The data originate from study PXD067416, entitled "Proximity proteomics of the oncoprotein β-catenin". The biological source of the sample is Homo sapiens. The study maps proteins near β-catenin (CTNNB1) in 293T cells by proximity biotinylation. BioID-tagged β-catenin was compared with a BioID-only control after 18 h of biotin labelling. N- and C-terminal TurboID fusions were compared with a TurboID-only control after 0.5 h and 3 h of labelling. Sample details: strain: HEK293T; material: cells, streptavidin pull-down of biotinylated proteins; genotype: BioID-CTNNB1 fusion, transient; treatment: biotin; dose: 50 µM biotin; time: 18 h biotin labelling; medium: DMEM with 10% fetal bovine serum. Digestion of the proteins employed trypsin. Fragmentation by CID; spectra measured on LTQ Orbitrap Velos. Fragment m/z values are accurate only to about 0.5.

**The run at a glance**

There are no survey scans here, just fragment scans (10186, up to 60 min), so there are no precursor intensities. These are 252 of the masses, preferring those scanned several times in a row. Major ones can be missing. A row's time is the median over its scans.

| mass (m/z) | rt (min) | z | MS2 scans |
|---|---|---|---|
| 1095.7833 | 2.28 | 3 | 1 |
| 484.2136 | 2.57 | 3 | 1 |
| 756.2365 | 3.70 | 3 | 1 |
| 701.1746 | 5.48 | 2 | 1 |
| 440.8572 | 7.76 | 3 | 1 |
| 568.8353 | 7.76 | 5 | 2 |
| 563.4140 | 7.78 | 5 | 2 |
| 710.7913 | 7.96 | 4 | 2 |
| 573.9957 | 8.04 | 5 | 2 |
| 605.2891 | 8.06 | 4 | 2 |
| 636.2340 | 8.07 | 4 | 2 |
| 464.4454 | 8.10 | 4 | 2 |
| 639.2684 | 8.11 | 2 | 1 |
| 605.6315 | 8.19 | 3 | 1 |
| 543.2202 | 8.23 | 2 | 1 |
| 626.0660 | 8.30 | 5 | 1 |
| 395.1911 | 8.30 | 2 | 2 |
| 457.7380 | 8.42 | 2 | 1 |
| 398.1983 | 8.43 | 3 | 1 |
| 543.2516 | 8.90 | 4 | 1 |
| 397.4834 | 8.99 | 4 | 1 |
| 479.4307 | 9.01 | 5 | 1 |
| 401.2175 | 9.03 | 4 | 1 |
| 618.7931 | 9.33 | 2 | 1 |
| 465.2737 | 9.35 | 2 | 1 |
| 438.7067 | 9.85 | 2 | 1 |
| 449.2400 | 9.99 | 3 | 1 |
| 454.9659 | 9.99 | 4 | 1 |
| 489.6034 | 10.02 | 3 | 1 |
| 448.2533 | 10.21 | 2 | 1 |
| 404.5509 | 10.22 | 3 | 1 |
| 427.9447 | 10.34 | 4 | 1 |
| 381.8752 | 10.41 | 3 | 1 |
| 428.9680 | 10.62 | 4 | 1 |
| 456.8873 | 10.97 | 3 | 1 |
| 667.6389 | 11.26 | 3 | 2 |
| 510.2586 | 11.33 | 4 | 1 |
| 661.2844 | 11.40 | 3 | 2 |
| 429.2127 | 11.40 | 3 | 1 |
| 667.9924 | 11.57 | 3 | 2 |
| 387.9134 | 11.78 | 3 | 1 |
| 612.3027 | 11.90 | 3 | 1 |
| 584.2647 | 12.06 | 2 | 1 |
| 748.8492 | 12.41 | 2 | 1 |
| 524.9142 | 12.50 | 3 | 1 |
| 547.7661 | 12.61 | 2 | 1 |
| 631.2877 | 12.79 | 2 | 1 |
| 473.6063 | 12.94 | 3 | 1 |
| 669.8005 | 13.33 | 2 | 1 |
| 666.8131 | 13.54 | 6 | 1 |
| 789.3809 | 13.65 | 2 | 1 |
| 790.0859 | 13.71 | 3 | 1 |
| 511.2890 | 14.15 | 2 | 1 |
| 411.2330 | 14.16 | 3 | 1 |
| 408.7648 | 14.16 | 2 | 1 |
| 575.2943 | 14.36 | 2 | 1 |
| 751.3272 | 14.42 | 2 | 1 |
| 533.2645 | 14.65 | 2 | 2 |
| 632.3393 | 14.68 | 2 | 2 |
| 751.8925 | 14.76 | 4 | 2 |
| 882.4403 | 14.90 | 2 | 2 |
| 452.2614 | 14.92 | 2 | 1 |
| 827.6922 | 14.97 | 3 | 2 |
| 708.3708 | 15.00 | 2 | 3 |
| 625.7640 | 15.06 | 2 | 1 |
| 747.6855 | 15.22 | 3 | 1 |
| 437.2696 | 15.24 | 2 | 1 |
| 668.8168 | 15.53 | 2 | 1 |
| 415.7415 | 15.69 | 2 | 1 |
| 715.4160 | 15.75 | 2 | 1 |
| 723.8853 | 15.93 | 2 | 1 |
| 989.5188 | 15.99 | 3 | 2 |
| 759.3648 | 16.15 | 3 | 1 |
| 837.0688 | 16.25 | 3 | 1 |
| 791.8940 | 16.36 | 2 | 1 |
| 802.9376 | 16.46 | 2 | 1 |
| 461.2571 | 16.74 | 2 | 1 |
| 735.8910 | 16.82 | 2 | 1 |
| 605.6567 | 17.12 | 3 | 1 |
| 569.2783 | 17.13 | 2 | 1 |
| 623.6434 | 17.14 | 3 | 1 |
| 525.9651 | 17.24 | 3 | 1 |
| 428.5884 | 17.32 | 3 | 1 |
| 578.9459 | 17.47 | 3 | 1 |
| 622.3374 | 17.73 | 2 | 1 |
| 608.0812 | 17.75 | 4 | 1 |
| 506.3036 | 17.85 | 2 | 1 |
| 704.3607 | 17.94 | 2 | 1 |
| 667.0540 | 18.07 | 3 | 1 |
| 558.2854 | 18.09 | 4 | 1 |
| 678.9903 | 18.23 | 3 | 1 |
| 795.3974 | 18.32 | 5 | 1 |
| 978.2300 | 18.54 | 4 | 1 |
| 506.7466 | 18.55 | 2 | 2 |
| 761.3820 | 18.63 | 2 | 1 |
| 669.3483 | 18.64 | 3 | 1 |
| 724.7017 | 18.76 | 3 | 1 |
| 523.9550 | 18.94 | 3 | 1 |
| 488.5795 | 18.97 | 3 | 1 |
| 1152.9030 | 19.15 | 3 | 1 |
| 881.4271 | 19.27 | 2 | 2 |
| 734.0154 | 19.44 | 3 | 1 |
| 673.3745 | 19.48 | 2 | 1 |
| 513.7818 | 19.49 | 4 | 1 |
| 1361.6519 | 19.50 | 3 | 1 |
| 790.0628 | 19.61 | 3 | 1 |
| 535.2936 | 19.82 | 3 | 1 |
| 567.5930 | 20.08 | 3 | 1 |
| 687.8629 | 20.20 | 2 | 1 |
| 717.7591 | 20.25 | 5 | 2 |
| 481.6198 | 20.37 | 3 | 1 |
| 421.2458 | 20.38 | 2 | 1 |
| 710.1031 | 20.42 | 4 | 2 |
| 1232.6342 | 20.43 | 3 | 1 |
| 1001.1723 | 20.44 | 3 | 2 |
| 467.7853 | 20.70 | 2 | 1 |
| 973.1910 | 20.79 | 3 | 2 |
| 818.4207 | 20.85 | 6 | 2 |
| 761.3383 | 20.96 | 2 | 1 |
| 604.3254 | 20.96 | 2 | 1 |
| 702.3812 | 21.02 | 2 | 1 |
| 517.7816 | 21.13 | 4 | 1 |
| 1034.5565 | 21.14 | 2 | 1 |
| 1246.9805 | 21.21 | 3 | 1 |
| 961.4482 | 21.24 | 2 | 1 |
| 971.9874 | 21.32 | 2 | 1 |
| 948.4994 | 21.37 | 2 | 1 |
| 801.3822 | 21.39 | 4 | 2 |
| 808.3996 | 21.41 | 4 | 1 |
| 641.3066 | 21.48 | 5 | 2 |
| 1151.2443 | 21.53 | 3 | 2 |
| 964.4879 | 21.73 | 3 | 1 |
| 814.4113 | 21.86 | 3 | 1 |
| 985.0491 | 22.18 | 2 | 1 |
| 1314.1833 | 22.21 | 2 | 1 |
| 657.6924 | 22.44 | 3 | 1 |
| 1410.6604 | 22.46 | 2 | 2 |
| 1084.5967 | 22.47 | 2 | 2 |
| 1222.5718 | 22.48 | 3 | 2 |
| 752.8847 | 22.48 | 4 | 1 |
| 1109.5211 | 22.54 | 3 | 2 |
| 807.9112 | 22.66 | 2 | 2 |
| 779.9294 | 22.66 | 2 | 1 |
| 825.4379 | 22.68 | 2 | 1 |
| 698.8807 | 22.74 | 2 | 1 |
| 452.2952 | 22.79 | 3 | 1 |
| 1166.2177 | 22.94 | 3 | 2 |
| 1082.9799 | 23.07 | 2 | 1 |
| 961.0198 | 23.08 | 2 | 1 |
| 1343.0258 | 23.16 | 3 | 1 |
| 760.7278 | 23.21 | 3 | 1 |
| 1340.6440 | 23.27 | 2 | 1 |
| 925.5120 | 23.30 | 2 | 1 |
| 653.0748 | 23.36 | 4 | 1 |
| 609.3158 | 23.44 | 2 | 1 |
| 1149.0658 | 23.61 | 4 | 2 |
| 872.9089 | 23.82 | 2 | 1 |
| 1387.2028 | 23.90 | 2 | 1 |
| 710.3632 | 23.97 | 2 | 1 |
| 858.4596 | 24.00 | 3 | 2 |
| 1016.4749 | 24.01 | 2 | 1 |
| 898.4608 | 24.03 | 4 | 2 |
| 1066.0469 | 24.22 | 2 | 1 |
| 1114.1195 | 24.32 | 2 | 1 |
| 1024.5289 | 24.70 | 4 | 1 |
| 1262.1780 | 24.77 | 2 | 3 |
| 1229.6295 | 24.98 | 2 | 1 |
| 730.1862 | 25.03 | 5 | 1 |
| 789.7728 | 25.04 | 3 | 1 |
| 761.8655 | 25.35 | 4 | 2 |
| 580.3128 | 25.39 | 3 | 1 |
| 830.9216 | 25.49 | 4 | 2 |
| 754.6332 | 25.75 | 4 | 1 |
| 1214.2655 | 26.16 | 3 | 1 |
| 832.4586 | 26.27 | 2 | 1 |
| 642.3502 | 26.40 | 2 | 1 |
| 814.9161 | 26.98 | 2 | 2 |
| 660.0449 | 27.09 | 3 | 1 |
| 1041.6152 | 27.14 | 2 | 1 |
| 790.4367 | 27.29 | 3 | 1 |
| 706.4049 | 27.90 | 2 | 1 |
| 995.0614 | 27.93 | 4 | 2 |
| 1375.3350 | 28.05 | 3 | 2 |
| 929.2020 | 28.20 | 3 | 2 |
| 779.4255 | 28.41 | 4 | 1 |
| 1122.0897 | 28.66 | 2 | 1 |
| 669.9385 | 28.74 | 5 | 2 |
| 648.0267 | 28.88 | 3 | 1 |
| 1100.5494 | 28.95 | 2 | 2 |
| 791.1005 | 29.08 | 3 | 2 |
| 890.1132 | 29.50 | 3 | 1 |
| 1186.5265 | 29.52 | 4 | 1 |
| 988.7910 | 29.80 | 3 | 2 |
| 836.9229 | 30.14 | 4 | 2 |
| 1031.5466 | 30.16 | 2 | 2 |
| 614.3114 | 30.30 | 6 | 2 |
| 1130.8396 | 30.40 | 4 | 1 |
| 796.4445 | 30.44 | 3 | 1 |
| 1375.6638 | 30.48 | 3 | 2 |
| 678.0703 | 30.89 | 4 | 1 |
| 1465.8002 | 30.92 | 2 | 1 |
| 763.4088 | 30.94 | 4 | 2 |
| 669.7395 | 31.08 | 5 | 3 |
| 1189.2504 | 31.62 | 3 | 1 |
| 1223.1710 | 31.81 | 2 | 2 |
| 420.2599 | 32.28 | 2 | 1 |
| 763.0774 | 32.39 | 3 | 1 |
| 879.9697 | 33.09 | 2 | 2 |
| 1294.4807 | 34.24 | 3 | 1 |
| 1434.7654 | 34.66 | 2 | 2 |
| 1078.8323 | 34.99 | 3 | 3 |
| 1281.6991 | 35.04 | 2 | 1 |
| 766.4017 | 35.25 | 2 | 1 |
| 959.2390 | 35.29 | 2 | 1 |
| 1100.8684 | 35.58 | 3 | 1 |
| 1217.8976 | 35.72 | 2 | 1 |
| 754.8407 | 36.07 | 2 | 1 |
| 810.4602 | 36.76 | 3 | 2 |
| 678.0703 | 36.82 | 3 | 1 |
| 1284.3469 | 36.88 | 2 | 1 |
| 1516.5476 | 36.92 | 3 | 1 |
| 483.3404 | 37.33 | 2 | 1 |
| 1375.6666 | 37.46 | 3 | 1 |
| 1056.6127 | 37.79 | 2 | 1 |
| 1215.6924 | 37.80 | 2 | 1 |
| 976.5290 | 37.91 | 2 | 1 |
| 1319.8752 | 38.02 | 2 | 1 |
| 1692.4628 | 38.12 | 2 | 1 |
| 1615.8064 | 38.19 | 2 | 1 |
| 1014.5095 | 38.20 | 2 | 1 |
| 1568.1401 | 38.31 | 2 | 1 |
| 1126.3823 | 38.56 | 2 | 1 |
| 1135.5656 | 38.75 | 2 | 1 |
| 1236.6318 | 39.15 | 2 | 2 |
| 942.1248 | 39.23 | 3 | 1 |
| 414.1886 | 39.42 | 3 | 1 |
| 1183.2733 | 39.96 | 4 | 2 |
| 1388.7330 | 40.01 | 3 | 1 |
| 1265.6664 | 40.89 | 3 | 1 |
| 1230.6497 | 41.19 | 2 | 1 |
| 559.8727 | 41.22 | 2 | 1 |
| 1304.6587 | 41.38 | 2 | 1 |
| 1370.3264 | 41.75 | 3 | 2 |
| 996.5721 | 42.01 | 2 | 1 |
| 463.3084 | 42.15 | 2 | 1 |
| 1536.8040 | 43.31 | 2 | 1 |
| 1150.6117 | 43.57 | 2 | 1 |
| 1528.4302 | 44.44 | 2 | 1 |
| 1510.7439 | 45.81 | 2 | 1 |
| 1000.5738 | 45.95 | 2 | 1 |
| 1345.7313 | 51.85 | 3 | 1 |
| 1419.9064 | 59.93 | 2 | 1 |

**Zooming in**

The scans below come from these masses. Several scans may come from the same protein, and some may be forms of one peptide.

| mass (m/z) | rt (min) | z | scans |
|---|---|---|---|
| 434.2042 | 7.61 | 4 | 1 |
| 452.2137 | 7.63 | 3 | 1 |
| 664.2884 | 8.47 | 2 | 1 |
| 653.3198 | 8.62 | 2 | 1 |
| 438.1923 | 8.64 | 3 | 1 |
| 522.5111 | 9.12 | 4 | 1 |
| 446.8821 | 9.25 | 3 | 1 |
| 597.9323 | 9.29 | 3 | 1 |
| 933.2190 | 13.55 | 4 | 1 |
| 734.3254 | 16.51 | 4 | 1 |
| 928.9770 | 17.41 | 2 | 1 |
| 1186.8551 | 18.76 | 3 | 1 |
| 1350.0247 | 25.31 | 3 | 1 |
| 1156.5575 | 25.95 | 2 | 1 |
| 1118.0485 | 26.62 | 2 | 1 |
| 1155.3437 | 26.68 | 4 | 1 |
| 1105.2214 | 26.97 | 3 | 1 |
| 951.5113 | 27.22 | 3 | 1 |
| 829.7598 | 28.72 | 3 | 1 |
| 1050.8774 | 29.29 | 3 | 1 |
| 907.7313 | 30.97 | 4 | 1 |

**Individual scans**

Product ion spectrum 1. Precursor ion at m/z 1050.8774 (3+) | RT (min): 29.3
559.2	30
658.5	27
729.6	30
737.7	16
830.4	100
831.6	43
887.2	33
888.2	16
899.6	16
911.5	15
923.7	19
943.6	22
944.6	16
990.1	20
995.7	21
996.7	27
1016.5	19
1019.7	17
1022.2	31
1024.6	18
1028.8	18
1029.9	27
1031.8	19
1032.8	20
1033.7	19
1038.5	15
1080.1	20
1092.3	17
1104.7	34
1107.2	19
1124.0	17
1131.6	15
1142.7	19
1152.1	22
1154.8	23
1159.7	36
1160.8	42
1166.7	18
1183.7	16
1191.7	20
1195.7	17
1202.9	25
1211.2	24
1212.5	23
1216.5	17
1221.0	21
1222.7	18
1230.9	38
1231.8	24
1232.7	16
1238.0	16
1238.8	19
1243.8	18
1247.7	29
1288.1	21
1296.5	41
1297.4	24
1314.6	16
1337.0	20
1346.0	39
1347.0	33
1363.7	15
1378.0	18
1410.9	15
Explained peaks: 658.5 (y6) | 729.6 (y7) | 830.4 (y8) | 831.6 (y8 iso1) | 887.2 (b15++) | 943.6 (y9) | 944.6 (y9 iso1) | 1019.7 (b9-NH3) | 1142.7 (y11-NH3) | 1159.7 (y11) | 1160.8 (b20++) | 1211.2 (b21++) | 1230.9 (y12) | 1231.8 (y12 iso1) | 1296.5 (b23++) | 1346.0 (b24++) | 1378.0 (y13)
Sequence: ILGMEVHQQNALFQYFADTLTAVVQNAK isolated at M+1
How sure: 35%
Lower-ranked matches: ILGMEVHQQN(+0.98)ALFQYFADTLTAVVQNAK (confidence 25%); ILGMEVHQQ(+0.98)NALFQYFADTLTAVVQNAK (confidence 10%); ILGMEVHQ(+0.98)QNALFQYFADTLTAVVQNAK (confidence 10%)

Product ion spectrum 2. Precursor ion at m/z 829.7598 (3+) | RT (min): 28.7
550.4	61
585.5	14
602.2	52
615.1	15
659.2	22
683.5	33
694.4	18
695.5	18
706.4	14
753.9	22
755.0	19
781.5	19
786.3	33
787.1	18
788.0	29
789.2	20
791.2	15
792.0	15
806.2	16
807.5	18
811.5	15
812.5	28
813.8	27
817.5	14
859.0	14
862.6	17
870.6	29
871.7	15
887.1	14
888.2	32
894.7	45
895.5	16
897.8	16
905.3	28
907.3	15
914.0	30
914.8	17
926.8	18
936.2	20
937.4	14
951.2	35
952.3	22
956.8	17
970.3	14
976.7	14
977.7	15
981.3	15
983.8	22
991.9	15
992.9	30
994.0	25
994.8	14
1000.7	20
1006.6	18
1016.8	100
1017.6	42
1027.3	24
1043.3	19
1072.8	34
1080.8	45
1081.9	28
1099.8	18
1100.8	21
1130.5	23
Explained peaks: 585.5 (b11++) | 695.5 (y12++) | 781.5 (y6) | 786.3 (y21+++) | 894.7 (y16++) | 951.2 (y17++) | 983.8 (b18++) | 1016.8 (y18++) | 1080.8 (y19++)
Sequence: MPVQMIGDILAAELSHMQAYIR
How sure: 90%

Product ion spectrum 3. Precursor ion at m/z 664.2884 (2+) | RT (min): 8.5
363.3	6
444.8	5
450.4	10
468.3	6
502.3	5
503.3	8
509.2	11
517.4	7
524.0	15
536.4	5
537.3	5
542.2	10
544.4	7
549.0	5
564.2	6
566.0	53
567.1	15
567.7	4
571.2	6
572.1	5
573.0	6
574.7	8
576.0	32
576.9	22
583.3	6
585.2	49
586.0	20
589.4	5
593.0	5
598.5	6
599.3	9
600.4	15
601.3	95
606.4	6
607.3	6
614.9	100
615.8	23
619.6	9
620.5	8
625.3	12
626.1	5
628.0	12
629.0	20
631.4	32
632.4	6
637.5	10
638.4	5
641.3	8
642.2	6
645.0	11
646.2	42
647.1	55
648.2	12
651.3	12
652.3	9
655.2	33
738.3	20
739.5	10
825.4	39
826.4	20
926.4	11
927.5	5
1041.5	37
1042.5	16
Explained peaks: 363.3 (y3) | 450.4 (y4) | 503.3 (b5) | 564.2 (y5) | 585.2 (y11++) | 629.0 (y12++) | 651.3 (y6) | 655.2 (parent-H2O++) | 738.3 (y7) | 739.5 (y7 iso1) | 825.4 (y8) | 826.4 (y8 iso1) | 926.4 (y9) | 927.5 (y9 iso1) | 1041.5 (y10) | 1042.5 (y10 iso1)
Sequence: ASQN(+0.98)TSSSNSSTR
How sure: 95%

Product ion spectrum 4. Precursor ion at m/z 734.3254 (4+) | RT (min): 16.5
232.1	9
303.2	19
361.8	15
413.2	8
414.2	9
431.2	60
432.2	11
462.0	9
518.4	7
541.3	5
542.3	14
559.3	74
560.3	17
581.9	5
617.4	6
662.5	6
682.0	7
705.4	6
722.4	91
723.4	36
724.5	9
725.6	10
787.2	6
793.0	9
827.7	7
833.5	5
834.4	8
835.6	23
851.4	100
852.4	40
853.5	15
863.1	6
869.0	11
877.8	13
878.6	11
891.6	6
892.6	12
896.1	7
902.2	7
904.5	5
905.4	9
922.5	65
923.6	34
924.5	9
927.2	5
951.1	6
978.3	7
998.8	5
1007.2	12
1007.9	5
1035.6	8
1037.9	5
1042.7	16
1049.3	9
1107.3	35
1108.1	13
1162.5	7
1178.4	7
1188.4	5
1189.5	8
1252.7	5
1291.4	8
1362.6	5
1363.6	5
Explained peaks: 361.8 (y6++) | 462.0 (b9++) | 518.4 (y9++) | 705.4 (y6-NH3) | 722.4 (y6) | 723.4 (y6 iso1) | 834.4 (b8-NH3) | 851.4 (b8) | 852.4 (b8 iso1) | 904.5 (b9-H2O) | 905.4 (b9-NH3) | 922.5 (b9) | 923.6 (b9 iso1) | 1007.2 (y18++) | 1035.6 (y9) | 1042.7 (y19++) | 1107.3 (b21++)
Sequence: ESTTSEQ(+0.98)SARMTAMDNASKNASEMIDK
How sure: 30%
Lower-ranked matches: ESTTSEQSARMTAMDN(+0.98)ASKNASEMIDK (confidence 20%); ESTTSEQSARMTAMDNASKN(+0.98)ASEMIDK (confidence 10%); ESTTSEQSARMTAMDNASKNASEMIDK isolated at M+1 (confidence 10%)

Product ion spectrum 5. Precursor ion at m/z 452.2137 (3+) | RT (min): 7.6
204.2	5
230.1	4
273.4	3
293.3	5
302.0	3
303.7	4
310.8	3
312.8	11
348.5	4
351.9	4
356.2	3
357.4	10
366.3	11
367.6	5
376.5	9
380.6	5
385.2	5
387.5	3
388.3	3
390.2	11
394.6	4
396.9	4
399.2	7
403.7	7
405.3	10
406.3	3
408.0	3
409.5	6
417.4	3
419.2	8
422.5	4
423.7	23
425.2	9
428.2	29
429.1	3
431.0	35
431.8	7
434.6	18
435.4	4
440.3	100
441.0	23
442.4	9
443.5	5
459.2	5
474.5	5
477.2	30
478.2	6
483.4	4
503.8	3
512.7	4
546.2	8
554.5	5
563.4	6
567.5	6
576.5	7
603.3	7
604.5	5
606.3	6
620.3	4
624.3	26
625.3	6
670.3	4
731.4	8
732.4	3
Explained peaks: 204.2 (y2) | 312.8 (y6++) | 357.4 (b7-H2O++) | 366.3 (b7++) | 376.5 (y7++) | 390.2 (y4) | 405.3 (y8++) | 477.2 (y5) | 478.2 (y5 iso1) | 546.2 (b5) | 603.3 (b6) | 624.3 (y6) | 625.3 (y6 iso1) | 731.4 (b7) | 732.4 (b7 iso1)
Sequence: KTTQSGQM(+15.99)SGEGK
How sure: 99%

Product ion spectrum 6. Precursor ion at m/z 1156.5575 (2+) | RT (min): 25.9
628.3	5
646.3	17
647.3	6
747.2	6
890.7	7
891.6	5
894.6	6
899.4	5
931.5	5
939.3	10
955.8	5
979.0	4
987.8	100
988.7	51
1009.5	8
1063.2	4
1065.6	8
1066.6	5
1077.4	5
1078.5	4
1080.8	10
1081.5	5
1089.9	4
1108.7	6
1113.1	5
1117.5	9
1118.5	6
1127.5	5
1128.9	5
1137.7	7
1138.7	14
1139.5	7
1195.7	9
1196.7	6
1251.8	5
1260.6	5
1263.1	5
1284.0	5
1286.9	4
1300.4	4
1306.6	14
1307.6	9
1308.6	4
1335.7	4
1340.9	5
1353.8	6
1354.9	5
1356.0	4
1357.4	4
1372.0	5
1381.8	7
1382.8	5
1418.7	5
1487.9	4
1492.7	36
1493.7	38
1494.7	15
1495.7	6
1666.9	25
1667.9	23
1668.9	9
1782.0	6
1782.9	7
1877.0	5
Explained peaks: 628.3 (b6-H2O) | 646.3 (b6) | 647.3 (b6 iso1) | 894.6 (y7) | 931.5 (b9) | 1009.5 (y8) | 1108.7 (y9) | 1117.5 (b10) | 1118.5 (b10 iso1) | 1195.7 (y10) | 1196.7 (y10 iso1) | 1381.8 (y11) | 1382.8 (y11 iso1) | 1418.7 (b13) | 1666.9 (y14) | 1667.9 (y14 iso1) | 1782.0 (y15) | 1782.9 (y15 iso1)
Sequence: (-17.03)-QGFSKDPSTWSVDEVIQFMK
How sure: 90%

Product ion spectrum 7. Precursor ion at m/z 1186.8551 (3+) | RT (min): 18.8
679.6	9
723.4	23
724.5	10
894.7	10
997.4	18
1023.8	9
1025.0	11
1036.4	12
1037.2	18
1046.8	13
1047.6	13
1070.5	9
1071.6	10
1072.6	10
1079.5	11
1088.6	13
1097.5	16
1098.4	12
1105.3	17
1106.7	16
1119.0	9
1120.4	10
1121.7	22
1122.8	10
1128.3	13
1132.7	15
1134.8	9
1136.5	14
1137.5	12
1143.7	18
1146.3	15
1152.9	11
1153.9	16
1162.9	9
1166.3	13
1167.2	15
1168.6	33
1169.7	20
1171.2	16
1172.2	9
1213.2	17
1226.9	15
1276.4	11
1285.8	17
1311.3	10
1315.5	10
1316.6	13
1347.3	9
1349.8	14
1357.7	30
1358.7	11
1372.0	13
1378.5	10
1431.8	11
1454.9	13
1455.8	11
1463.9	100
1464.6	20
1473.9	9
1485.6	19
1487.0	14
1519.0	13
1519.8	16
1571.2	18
Explained peaks: 723.4 (y7) | 724.5 (y7 iso1) | 1088.6 (b11) | 1097.5 (y11) | 1098.4 (y11 iso1) | 1349.8 (y26++) | 1357.7 (y13) | 1358.7 (y13 iso1) | 1463.9 (y28++) | 1571.2 (y30++)
Sequence: QGSGSSQPMEVQEGYGFGSGDDPYSSAEPHVSGVK isolated at M+1
How sure: 85%

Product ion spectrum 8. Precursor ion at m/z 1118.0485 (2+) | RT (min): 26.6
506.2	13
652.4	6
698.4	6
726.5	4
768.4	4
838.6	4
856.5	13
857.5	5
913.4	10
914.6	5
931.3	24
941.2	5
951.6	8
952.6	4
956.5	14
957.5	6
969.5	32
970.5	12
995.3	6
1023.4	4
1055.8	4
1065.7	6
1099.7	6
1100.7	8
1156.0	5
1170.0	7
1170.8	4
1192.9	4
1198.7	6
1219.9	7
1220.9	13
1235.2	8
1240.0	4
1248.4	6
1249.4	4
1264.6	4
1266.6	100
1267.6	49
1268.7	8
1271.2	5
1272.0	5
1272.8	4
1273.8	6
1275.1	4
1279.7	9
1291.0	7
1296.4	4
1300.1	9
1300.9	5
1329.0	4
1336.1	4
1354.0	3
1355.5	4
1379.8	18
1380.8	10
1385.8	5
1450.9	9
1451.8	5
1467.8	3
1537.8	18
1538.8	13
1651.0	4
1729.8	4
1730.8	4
Explained peaks: 506.2 (y4) | 698.4 (b6) | 838.6 (b8-H2O) | 856.5 (b8) | 857.5 (b8 iso1) | 931.3 (y17++) | 951.6 (b9-H2O) | 956.5 (y8) | 957.5 (y8 iso1) | 969.5 (b9) | 970.5 (b9 iso1) | 995.3 (y18++) | 1266.6 (y11) | 1267.6 (y11 iso1) | 1279.7 (b12) | 1379.8 (y12) | 1380.8 (y12 iso1) | 1450.9 (y13) | 1451.8 (y13 iso1) | 1467.8 (b14) | 1537.8 (y14) | 1538.8 (y14 iso1) | 1651.0 (y15) | 1729.8 (b16) | 1730.8 (b16 iso1)
Sequence: DMQPLLSALPNVGMFDPSFR
How sure: 99%

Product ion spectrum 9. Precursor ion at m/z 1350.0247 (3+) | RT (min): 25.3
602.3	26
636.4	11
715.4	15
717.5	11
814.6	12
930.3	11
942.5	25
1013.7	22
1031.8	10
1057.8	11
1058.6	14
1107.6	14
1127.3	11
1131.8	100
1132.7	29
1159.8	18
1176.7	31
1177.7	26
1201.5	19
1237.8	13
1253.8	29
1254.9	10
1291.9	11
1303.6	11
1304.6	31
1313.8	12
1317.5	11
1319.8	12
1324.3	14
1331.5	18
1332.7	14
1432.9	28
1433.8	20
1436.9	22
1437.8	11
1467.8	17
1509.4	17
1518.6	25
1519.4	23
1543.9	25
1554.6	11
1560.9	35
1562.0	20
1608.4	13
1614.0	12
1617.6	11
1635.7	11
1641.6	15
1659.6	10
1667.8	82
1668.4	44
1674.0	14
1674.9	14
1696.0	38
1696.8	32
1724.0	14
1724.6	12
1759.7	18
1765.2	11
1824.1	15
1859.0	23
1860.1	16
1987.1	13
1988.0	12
Explained peaks: 602.3 (y5) | 636.4 (b6-H2O) | 715.4 (y6) | 814.6 (y7) | 930.3 (b15++ or b8) | 942.5 (y8) | 1013.7 (y9) | 1031.8 (y17++) | 1058.6 (b9) | 1131.8 (b18++) | 1176.7 (y10) | 1177.7 (y10 iso1) | 1304.6 (y11) | 1317.5 (b11) | 1432.9 (y12) | 1433.8 (y12 iso1) | 1436.9 (b23++) | 1509.4 (b24-H2O++) | 1518.6 (b24++) | 1543.9 (y13-NH3) | 1560.9 (y13) | 1562.0 (y13 iso1) | 1641.6 (y26++) | 1667.8 (b27++) | 1674.0 (y14) | 1674.9 (y14 iso1) | 1696.0 (b14) | 1696.8 (b14 iso1) | 1724.0 (b28++) | 1759.7 (b29++) | 1859.0 (b15) | 1860.1 (b15 iso1) | 1987.1 (b16) | 1988.0 (b16 iso1)
Sequence: (-17.03)-QQELTALYQMQHLQYQQFLIQQQYAQVLAQQQK
How sure: 99%

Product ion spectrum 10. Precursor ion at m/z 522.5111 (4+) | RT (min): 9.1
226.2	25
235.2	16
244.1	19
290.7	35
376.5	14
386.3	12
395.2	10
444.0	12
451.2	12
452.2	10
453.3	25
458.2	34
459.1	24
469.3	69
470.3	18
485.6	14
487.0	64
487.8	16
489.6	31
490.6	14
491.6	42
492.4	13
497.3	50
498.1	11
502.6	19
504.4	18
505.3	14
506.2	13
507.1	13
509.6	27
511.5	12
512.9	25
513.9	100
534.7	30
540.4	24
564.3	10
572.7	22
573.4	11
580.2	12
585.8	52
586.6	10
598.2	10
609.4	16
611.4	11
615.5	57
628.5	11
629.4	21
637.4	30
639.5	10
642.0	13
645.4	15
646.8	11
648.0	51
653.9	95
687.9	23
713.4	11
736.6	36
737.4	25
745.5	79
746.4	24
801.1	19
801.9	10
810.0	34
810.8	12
Explained peaks: 226.2 (y2-H2O or b2-H2O) | 244.1 (y2 or b2) | 469.3 (y4) | 470.3 (y4 iso1) | 534.7 (y9++ or y13+++) | 598.2 (b5-NH3) | 615.5 (y15+++ or b5) | 810.0 (b13++)
Sequence: NEELEQLYQDQEVPKPK
How sure: 90%

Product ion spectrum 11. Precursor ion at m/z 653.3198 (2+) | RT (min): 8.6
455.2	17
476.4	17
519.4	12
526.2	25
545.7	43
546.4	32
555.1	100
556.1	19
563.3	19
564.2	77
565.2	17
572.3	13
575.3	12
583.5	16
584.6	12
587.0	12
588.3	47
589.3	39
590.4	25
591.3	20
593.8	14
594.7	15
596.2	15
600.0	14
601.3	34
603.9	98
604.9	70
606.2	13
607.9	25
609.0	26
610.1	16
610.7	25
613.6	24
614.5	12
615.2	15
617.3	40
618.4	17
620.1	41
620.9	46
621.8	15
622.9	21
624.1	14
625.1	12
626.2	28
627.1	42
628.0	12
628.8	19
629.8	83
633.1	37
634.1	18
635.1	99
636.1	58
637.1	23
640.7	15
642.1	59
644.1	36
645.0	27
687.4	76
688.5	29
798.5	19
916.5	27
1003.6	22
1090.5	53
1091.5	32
Explained peaks: 519.4 (y4) | 545.7 (y10++) | 572.3 (y5-H2O) | 644.1 (parent-H2O++) | 687.4 (y6) | 688.5 (y6 iso1) | 916.5 (y8 or b9) | 1003.6 (y9) | 1090.5 (y10) | 1091.5 (y10 iso1)
Sequence: SQSSTQPAEKDK
How sure: 99%

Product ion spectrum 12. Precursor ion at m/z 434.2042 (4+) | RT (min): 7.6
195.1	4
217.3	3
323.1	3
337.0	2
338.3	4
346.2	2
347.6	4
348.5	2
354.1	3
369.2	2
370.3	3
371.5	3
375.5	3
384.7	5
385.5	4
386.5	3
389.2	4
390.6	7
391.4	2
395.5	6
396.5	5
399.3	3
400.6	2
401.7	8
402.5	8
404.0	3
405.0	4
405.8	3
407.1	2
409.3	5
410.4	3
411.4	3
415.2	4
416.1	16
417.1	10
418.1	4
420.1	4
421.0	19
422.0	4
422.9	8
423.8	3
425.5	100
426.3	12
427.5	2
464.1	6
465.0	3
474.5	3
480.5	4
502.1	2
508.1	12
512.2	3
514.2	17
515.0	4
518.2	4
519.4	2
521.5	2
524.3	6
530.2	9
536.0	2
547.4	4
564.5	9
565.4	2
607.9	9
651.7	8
Explained peaks: 195.1 (b2) | 416.1 (y4-NH3 or b4-NH3) | 514.2 (y14+++) | 547.4 (y5) | 564.5 (y10++) | 607.9 (y11++) | 651.7 (y12++ or b12++)
Sequence: GHTHSSAEHDKNQSAK
How sure: 99%

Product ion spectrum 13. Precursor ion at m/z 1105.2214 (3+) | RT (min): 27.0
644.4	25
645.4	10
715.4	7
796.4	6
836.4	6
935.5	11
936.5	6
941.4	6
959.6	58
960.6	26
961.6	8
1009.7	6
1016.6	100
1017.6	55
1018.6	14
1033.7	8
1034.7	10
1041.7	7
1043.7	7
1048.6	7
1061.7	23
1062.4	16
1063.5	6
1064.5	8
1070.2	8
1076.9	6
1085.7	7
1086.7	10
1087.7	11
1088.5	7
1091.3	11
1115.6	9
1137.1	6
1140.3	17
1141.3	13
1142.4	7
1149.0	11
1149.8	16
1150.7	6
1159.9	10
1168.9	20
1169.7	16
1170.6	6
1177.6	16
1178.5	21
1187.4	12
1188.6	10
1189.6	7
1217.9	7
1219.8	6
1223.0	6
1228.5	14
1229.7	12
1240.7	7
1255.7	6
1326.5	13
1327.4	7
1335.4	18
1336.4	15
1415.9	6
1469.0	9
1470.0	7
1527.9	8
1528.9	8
Explained peaks: 644.4 (y6) | 645.4 (y6 iso1) | 715.4 (y7) | 796.4 (b7) | 959.6 (y9) | 960.6 (y9 iso1) | 1016.6 (y10) | 1017.6 (y10 iso1) | 1088.5 (b9) | 1115.6 (y11) | 1140.3 (b20-H2O++) | 1149.0 (b20++) | 1177.6 (b21++) | 1240.7 (b11-H2O) | 1335.4 (b24++) | 1469.0 (b27++)
Sequence: EALDHMVEYVAQNTPVTWLVGPFAPGITEK isolated at M+1
How sure: 45%
Lower-ranked matches: EALDHMVEYVAQN(+0.98)TPVTWLVGPFAPGITEK (confidence 35%); EALDHMVEYVAQ(+0.98)NTPVTWLVGPFAPGITEK (confidence 10%)

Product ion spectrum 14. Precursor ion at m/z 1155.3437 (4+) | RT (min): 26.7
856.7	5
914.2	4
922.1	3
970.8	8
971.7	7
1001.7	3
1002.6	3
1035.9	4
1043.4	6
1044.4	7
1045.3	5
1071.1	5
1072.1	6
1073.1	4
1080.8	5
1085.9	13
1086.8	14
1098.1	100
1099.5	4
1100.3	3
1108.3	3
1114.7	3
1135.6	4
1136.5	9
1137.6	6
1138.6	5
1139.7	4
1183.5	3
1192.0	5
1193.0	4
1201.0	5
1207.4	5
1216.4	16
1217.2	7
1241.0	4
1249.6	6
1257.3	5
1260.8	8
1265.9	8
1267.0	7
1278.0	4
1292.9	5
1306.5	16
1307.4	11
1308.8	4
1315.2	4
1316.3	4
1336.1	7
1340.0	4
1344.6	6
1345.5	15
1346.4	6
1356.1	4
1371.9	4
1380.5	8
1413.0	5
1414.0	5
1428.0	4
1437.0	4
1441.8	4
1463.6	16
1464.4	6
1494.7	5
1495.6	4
Explained peaks: 970.8 (y16++) | 1086.8 (y28-H2O+++ or a10) | 1114.7 (b10) | 1216.4 (y20++)
Sequence: TNIAFLQNVLNNQQFLAGTVDTQFIDENPELFQLRPAQNR isolated at M+1
How sure: 10%
Lower-ranked matches: TNIAFLQNVLNN(+0.98)QQFLAGTVDTQFIDENPELFQLRPAQNR (confidence 10%); TNIAFLQNVLNNQQFLAGTVDTQFIDEN(+0.98)PELFQLRPAQNR (confidence 10%); TNIAFLQNVLNNQQFLAGTVDTQFIDENPELFQLRPAQN(+0.98)R (confidence 10%)

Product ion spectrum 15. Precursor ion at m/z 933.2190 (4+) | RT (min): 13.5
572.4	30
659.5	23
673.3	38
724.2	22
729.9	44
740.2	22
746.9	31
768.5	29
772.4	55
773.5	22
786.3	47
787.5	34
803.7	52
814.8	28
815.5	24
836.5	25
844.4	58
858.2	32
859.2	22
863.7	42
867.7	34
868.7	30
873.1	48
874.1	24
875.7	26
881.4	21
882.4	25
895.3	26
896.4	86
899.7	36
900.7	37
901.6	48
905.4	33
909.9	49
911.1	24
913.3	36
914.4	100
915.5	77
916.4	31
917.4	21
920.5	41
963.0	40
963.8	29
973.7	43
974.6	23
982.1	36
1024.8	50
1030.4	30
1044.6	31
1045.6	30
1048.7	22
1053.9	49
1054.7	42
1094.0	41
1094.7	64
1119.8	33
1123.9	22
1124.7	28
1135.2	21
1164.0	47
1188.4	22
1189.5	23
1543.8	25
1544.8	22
Explained peaks: 572.4 (y5) | 659.5 (y6) | 729.9 (b20+++) | 746.9 (b14++ or y21+++) | 803.7 (b15++) | 814.8 (b23+++) | 836.5 (y16++) | 844.4 (y8) | 863.7 (y25+++) | 867.7 (b16++) | 881.4 (b8-H2O) | 882.4 (b8-NH3) | 905.4 (y17++) | 963.0 (b27+++) | 973.7 (y9) | 974.6 (y9 iso1) | 982.1 (b28+++) | 1024.8 (b29+++) | 1030.4 (b19++) | 1044.6 (y10) | 1094.0 (b20++) | 1119.8 (y21++) | 1123.9 (b32+++) | 1124.7 (b10-H2O) | 1188.4 (y22++) | 1543.8 (y15) | 1544.8 (y15 iso1)
Sequence: LKAQQNTDKDAAAHLQTSHKPSAEDAEGQSPLSQK
How sure: 99%

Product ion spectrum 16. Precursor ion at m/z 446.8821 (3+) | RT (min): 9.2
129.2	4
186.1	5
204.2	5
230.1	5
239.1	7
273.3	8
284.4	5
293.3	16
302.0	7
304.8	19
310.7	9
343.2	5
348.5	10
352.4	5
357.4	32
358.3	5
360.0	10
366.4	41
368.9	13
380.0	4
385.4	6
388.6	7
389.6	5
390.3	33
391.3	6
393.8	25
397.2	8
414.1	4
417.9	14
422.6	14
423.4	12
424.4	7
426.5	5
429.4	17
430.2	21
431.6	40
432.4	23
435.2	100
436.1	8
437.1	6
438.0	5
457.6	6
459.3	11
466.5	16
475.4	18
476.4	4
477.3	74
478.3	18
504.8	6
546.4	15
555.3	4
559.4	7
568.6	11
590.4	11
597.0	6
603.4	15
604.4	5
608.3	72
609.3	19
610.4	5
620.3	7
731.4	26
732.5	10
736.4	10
Compared with scan 5, this peptide measures about 15.99 Da lighter. Shared peaks include scan 5's b5, b6, b7, b7++, y2, y4 and y5. Moved by the same mass, divided by the ion's charge: scan 5's y6 to 608.3, y6++ to 304.8, y7++ to 368.9, y8++ to 397.2.
Explained peaks: 129.2 (y1-H2O) | 186.1 (y2-H2O) | 204.2 (y2) | 239.1 (y5++) | 293.3 (b6-H2O++) | 304.8 (y6++) | 357.4 (b7-H2O++) | 366.4 (b7++) | 368.9 (y7++) | 390.3 (y4) | 391.3 (y4 iso1) | 397.2 (y8++) | 431.6 (b8++) | 459.3 (b4) | 466.5 (b9-H2O++) | 475.4 (b9++) | 477.3 (y5) | 478.3 (y5 iso1) | 504.8 (y10++) | 546.4 (b5) | 555.3 (y11++) | 568.6 (b11++) | 590.4 (y6-H2O) | 603.4 (b6) | 604.4 (b6 iso1) | 608.3 (y6) | 609.3 (y6 iso1) | 731.4 (b7) | 732.5 (b7 iso1) | 736.4 (y7)
Sequence: KTTQSGQMSGEGK
How sure: 99%

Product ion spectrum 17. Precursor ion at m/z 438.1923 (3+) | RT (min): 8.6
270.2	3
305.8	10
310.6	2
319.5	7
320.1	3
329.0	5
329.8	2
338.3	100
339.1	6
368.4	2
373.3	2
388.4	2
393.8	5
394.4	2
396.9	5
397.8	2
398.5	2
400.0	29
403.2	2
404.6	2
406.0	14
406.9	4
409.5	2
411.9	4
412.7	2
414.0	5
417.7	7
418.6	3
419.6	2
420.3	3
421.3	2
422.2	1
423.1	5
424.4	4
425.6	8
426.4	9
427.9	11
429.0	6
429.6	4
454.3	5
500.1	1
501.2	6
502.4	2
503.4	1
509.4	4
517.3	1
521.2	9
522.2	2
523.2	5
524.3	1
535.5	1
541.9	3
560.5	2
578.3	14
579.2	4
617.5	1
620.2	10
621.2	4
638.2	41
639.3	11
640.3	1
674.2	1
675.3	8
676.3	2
Explained peaks: 338.3 (y7++) | 400.0 (y12+++) | 501.2 (b5) | 502.4 (b5 iso1) | 521.2 (y5) | 522.2 (y5 iso1) | 578.3 (y6) | 579.2 (y6 iso1) | 620.2 (b6-H2O) | 621.2 (b6-H2O iso1) | 638.2 (b6) | 639.3 (b6 iso1) | 675.3 (y7) | 676.3 (y7 iso1)
Sequence: DGRGDHPGDSGSR
How sure: 99%

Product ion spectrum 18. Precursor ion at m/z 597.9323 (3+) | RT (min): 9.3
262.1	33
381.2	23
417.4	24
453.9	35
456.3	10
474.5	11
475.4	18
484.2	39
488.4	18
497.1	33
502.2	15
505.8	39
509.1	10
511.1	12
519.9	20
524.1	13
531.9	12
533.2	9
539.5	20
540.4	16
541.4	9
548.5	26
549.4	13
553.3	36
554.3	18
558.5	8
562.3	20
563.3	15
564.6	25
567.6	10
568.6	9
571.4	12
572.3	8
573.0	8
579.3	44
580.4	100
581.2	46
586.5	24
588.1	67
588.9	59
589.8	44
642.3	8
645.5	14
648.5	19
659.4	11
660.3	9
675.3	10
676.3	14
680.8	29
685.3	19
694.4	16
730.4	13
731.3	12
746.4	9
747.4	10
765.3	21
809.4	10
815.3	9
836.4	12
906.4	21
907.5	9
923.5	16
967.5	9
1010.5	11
Explained peaks: 417.4 (y7++) | 474.5 (y8++) | 484.2 (b4-H2O) | 497.1 (b14+++) | 502.2 (b4) | 524.1 (b10++) | 642.3 (b6-H2O) | 675.3 (y5) | 680.8 (b13++) | 746.4 (y6) | 809.4 (b15++ or y15-H2O++)
Sequence: RDDN(+0.98)SAANNSANEKER
How sure: 45%
Lower-ranked matches: RDDNSAAN(+0.98)NSANEKER (confidence 25%); RDDNSAANN(+0.98)SANEKER (confidence 20%)
Same sequence; the site is what is uncertain.

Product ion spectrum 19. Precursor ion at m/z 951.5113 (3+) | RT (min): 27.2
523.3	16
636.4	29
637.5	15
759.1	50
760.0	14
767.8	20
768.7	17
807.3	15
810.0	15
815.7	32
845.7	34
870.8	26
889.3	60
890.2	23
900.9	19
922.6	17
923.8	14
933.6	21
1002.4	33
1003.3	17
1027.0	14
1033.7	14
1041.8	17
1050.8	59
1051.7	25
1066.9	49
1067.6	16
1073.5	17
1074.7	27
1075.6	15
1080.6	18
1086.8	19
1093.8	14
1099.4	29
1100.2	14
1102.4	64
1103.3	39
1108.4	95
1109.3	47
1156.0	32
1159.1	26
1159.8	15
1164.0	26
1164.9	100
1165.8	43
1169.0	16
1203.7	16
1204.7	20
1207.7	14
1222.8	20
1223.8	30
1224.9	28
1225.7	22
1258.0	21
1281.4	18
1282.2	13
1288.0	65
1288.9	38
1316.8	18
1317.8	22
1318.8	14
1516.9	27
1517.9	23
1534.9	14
Explained peaks: none made
Sequence: no confident match

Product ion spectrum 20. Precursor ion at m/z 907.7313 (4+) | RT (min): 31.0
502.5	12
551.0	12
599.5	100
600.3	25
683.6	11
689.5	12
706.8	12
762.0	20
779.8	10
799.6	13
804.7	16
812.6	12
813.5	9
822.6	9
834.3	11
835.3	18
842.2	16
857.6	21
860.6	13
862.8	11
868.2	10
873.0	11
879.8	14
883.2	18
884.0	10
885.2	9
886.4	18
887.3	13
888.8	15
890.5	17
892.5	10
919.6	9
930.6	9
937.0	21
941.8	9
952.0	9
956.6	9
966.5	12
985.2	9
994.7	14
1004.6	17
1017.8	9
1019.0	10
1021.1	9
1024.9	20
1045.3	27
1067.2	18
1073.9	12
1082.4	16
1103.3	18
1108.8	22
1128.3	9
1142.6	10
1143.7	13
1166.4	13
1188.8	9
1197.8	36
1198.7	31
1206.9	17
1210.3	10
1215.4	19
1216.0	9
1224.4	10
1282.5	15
Explained peaks: 599.5 (y11++) | 1108.8 (y21++) | 1142.6 (b15) | 1197.8 (y11) | 1198.7 (y11 iso1)
Sequence: GSSGASVAAAAAAAVAVVESMVTATEVAPPPPPVEVPIR isolated at M+1
How sure: 25%

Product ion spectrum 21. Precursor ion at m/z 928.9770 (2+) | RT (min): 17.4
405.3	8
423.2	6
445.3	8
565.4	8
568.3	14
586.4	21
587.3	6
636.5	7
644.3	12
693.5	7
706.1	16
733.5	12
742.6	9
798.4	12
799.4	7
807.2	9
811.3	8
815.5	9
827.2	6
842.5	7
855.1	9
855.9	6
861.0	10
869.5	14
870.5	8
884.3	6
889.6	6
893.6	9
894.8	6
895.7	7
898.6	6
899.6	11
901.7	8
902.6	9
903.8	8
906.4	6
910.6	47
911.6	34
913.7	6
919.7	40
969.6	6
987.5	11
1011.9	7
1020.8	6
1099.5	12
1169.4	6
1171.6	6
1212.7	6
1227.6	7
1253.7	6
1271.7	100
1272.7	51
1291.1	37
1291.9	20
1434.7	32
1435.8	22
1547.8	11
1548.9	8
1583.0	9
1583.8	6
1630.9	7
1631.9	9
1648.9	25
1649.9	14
Explained peaks: 405.3 (b4-H2O) | 423.2 (b4) | 445.3 (y4) | 568.3 (b5-H2O) | 586.4 (b5) | 587.3 (b5 iso1) | 636.5 (y11++) | 742.6 (b13++) | 798.4 (y7-NH3) | 799.4 (y7-NH3 iso1) | 815.5 (y7) | 919.7 (parent-H2O++) | 1171.6 (b10) | 1253.7 (y11-H2O) | 1271.7 (y11) | 1272.7 (y11 iso1) | 1434.7 (y12) | 1435.8 (y12 iso1) | 1547.8 (y13) | 1548.9 (y13 iso1) | 1630.9 (y14-H2O) | 1631.9 (y14-NH3) | 1648.9 (y14) | 1649.9 (y14 iso1)
Sequence: HATIYPTEEELQAVQK
How sure: 99%

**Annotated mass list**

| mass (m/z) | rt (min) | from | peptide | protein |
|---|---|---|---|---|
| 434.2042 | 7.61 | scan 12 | GHTHSSAEHDKNQSAK | SCML2 |
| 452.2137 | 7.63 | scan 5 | KTTQSGQM(+15.99)SGEGK | CPSF6 |
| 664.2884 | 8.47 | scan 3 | ASQN(+0.98)TSSSNSSTR | ZFR |
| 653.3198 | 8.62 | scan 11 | SQSSTQPAEKDK | PPP1R10 |
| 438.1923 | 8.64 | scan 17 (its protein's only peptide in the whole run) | DGRGDHPGDSGSR | ZNF318 (rests on one peptide) |
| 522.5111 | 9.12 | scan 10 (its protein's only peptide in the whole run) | NEELEQLYQDQEVPKPK | PNPO (rests on one peptide) |
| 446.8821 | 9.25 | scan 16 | KTTQSGQMSGEGK | CPSF6 |
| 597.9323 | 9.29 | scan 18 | RDDN(+0.98)SAANNSANEKER (site uncertain) | EIF4G2 |
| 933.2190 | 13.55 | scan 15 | LKAQQNTDKDAAAHLQTSHKPSAEDAEGQSPLSQK | NRBF2 |
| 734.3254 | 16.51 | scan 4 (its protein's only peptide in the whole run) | ESTTSEQ(+0.98)SARMTAMDNASKNASEMIDK (only a guess) | ATP5F1C, if the peptide is right (rests on one peptide) |
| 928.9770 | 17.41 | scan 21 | HATIYPTEEELQAVQK | ZFR |
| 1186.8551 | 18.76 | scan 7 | QGSGSSQPMEVQEGYGFGSGDDPYSSAEPHVSGVK isolated at M+1 | TRIM28 |
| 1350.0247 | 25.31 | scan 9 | (-17.03)-QQELTALYQMQHLQYQQFLIQQQYAQVLAQQQK | GIGYF2 |
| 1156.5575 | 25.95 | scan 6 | (-17.03)-QGFSKDPSTWSVDEVIQFMK | SCML2 |
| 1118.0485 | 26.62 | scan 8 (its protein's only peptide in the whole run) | DMQPLLSALPNVGMFDPSFR | N4BP1 (rests on one peptide) |
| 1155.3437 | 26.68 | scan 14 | TNIAFLQNVLNNQQFLAGTVDTQFIDENPELFQLRPAQNR isolated at M+1 (only a guess) | PC, if the peptide is right |
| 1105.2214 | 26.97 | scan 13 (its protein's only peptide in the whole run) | EALDHMVEYVAQNTPVTWLVGPFAPGITEK isolated at M+1 (modification uncertain) | PLIN3 (rests on one peptide) |
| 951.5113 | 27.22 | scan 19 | unlabelled | - |
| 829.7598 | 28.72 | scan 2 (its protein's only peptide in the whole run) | MPVQMIGDILAAELSHMQAYIR | ITSN2 (rests on one peptide) |
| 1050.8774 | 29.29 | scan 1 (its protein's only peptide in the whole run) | ILGMEVHQQNALFQYFADTLTAVVQNAK isolated at M+1 (only a guess) | SBNO1, if the peptide is right (rests on one peptide) |
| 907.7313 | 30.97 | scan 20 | GSSGASVAAAAAAAVAVVESMVTATEVAPPPPPVEVPIR isolated at M+1 (only a guess) | CHD4, if the peptide is right |

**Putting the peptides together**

- Scans 3 and 21: 2 peptides of Zinc finger RNA-binding protein (ZFR, Q96KR1). These scans cover residues 364-376 and 731-746 of its 1074 residues.
- Scans 6 and 12: 2 peptides of Sex comb on midleg-like protein 2 (SCML2, Q9UQR0). These scans cover residues 472-487 and 622-641 of its 700 residues.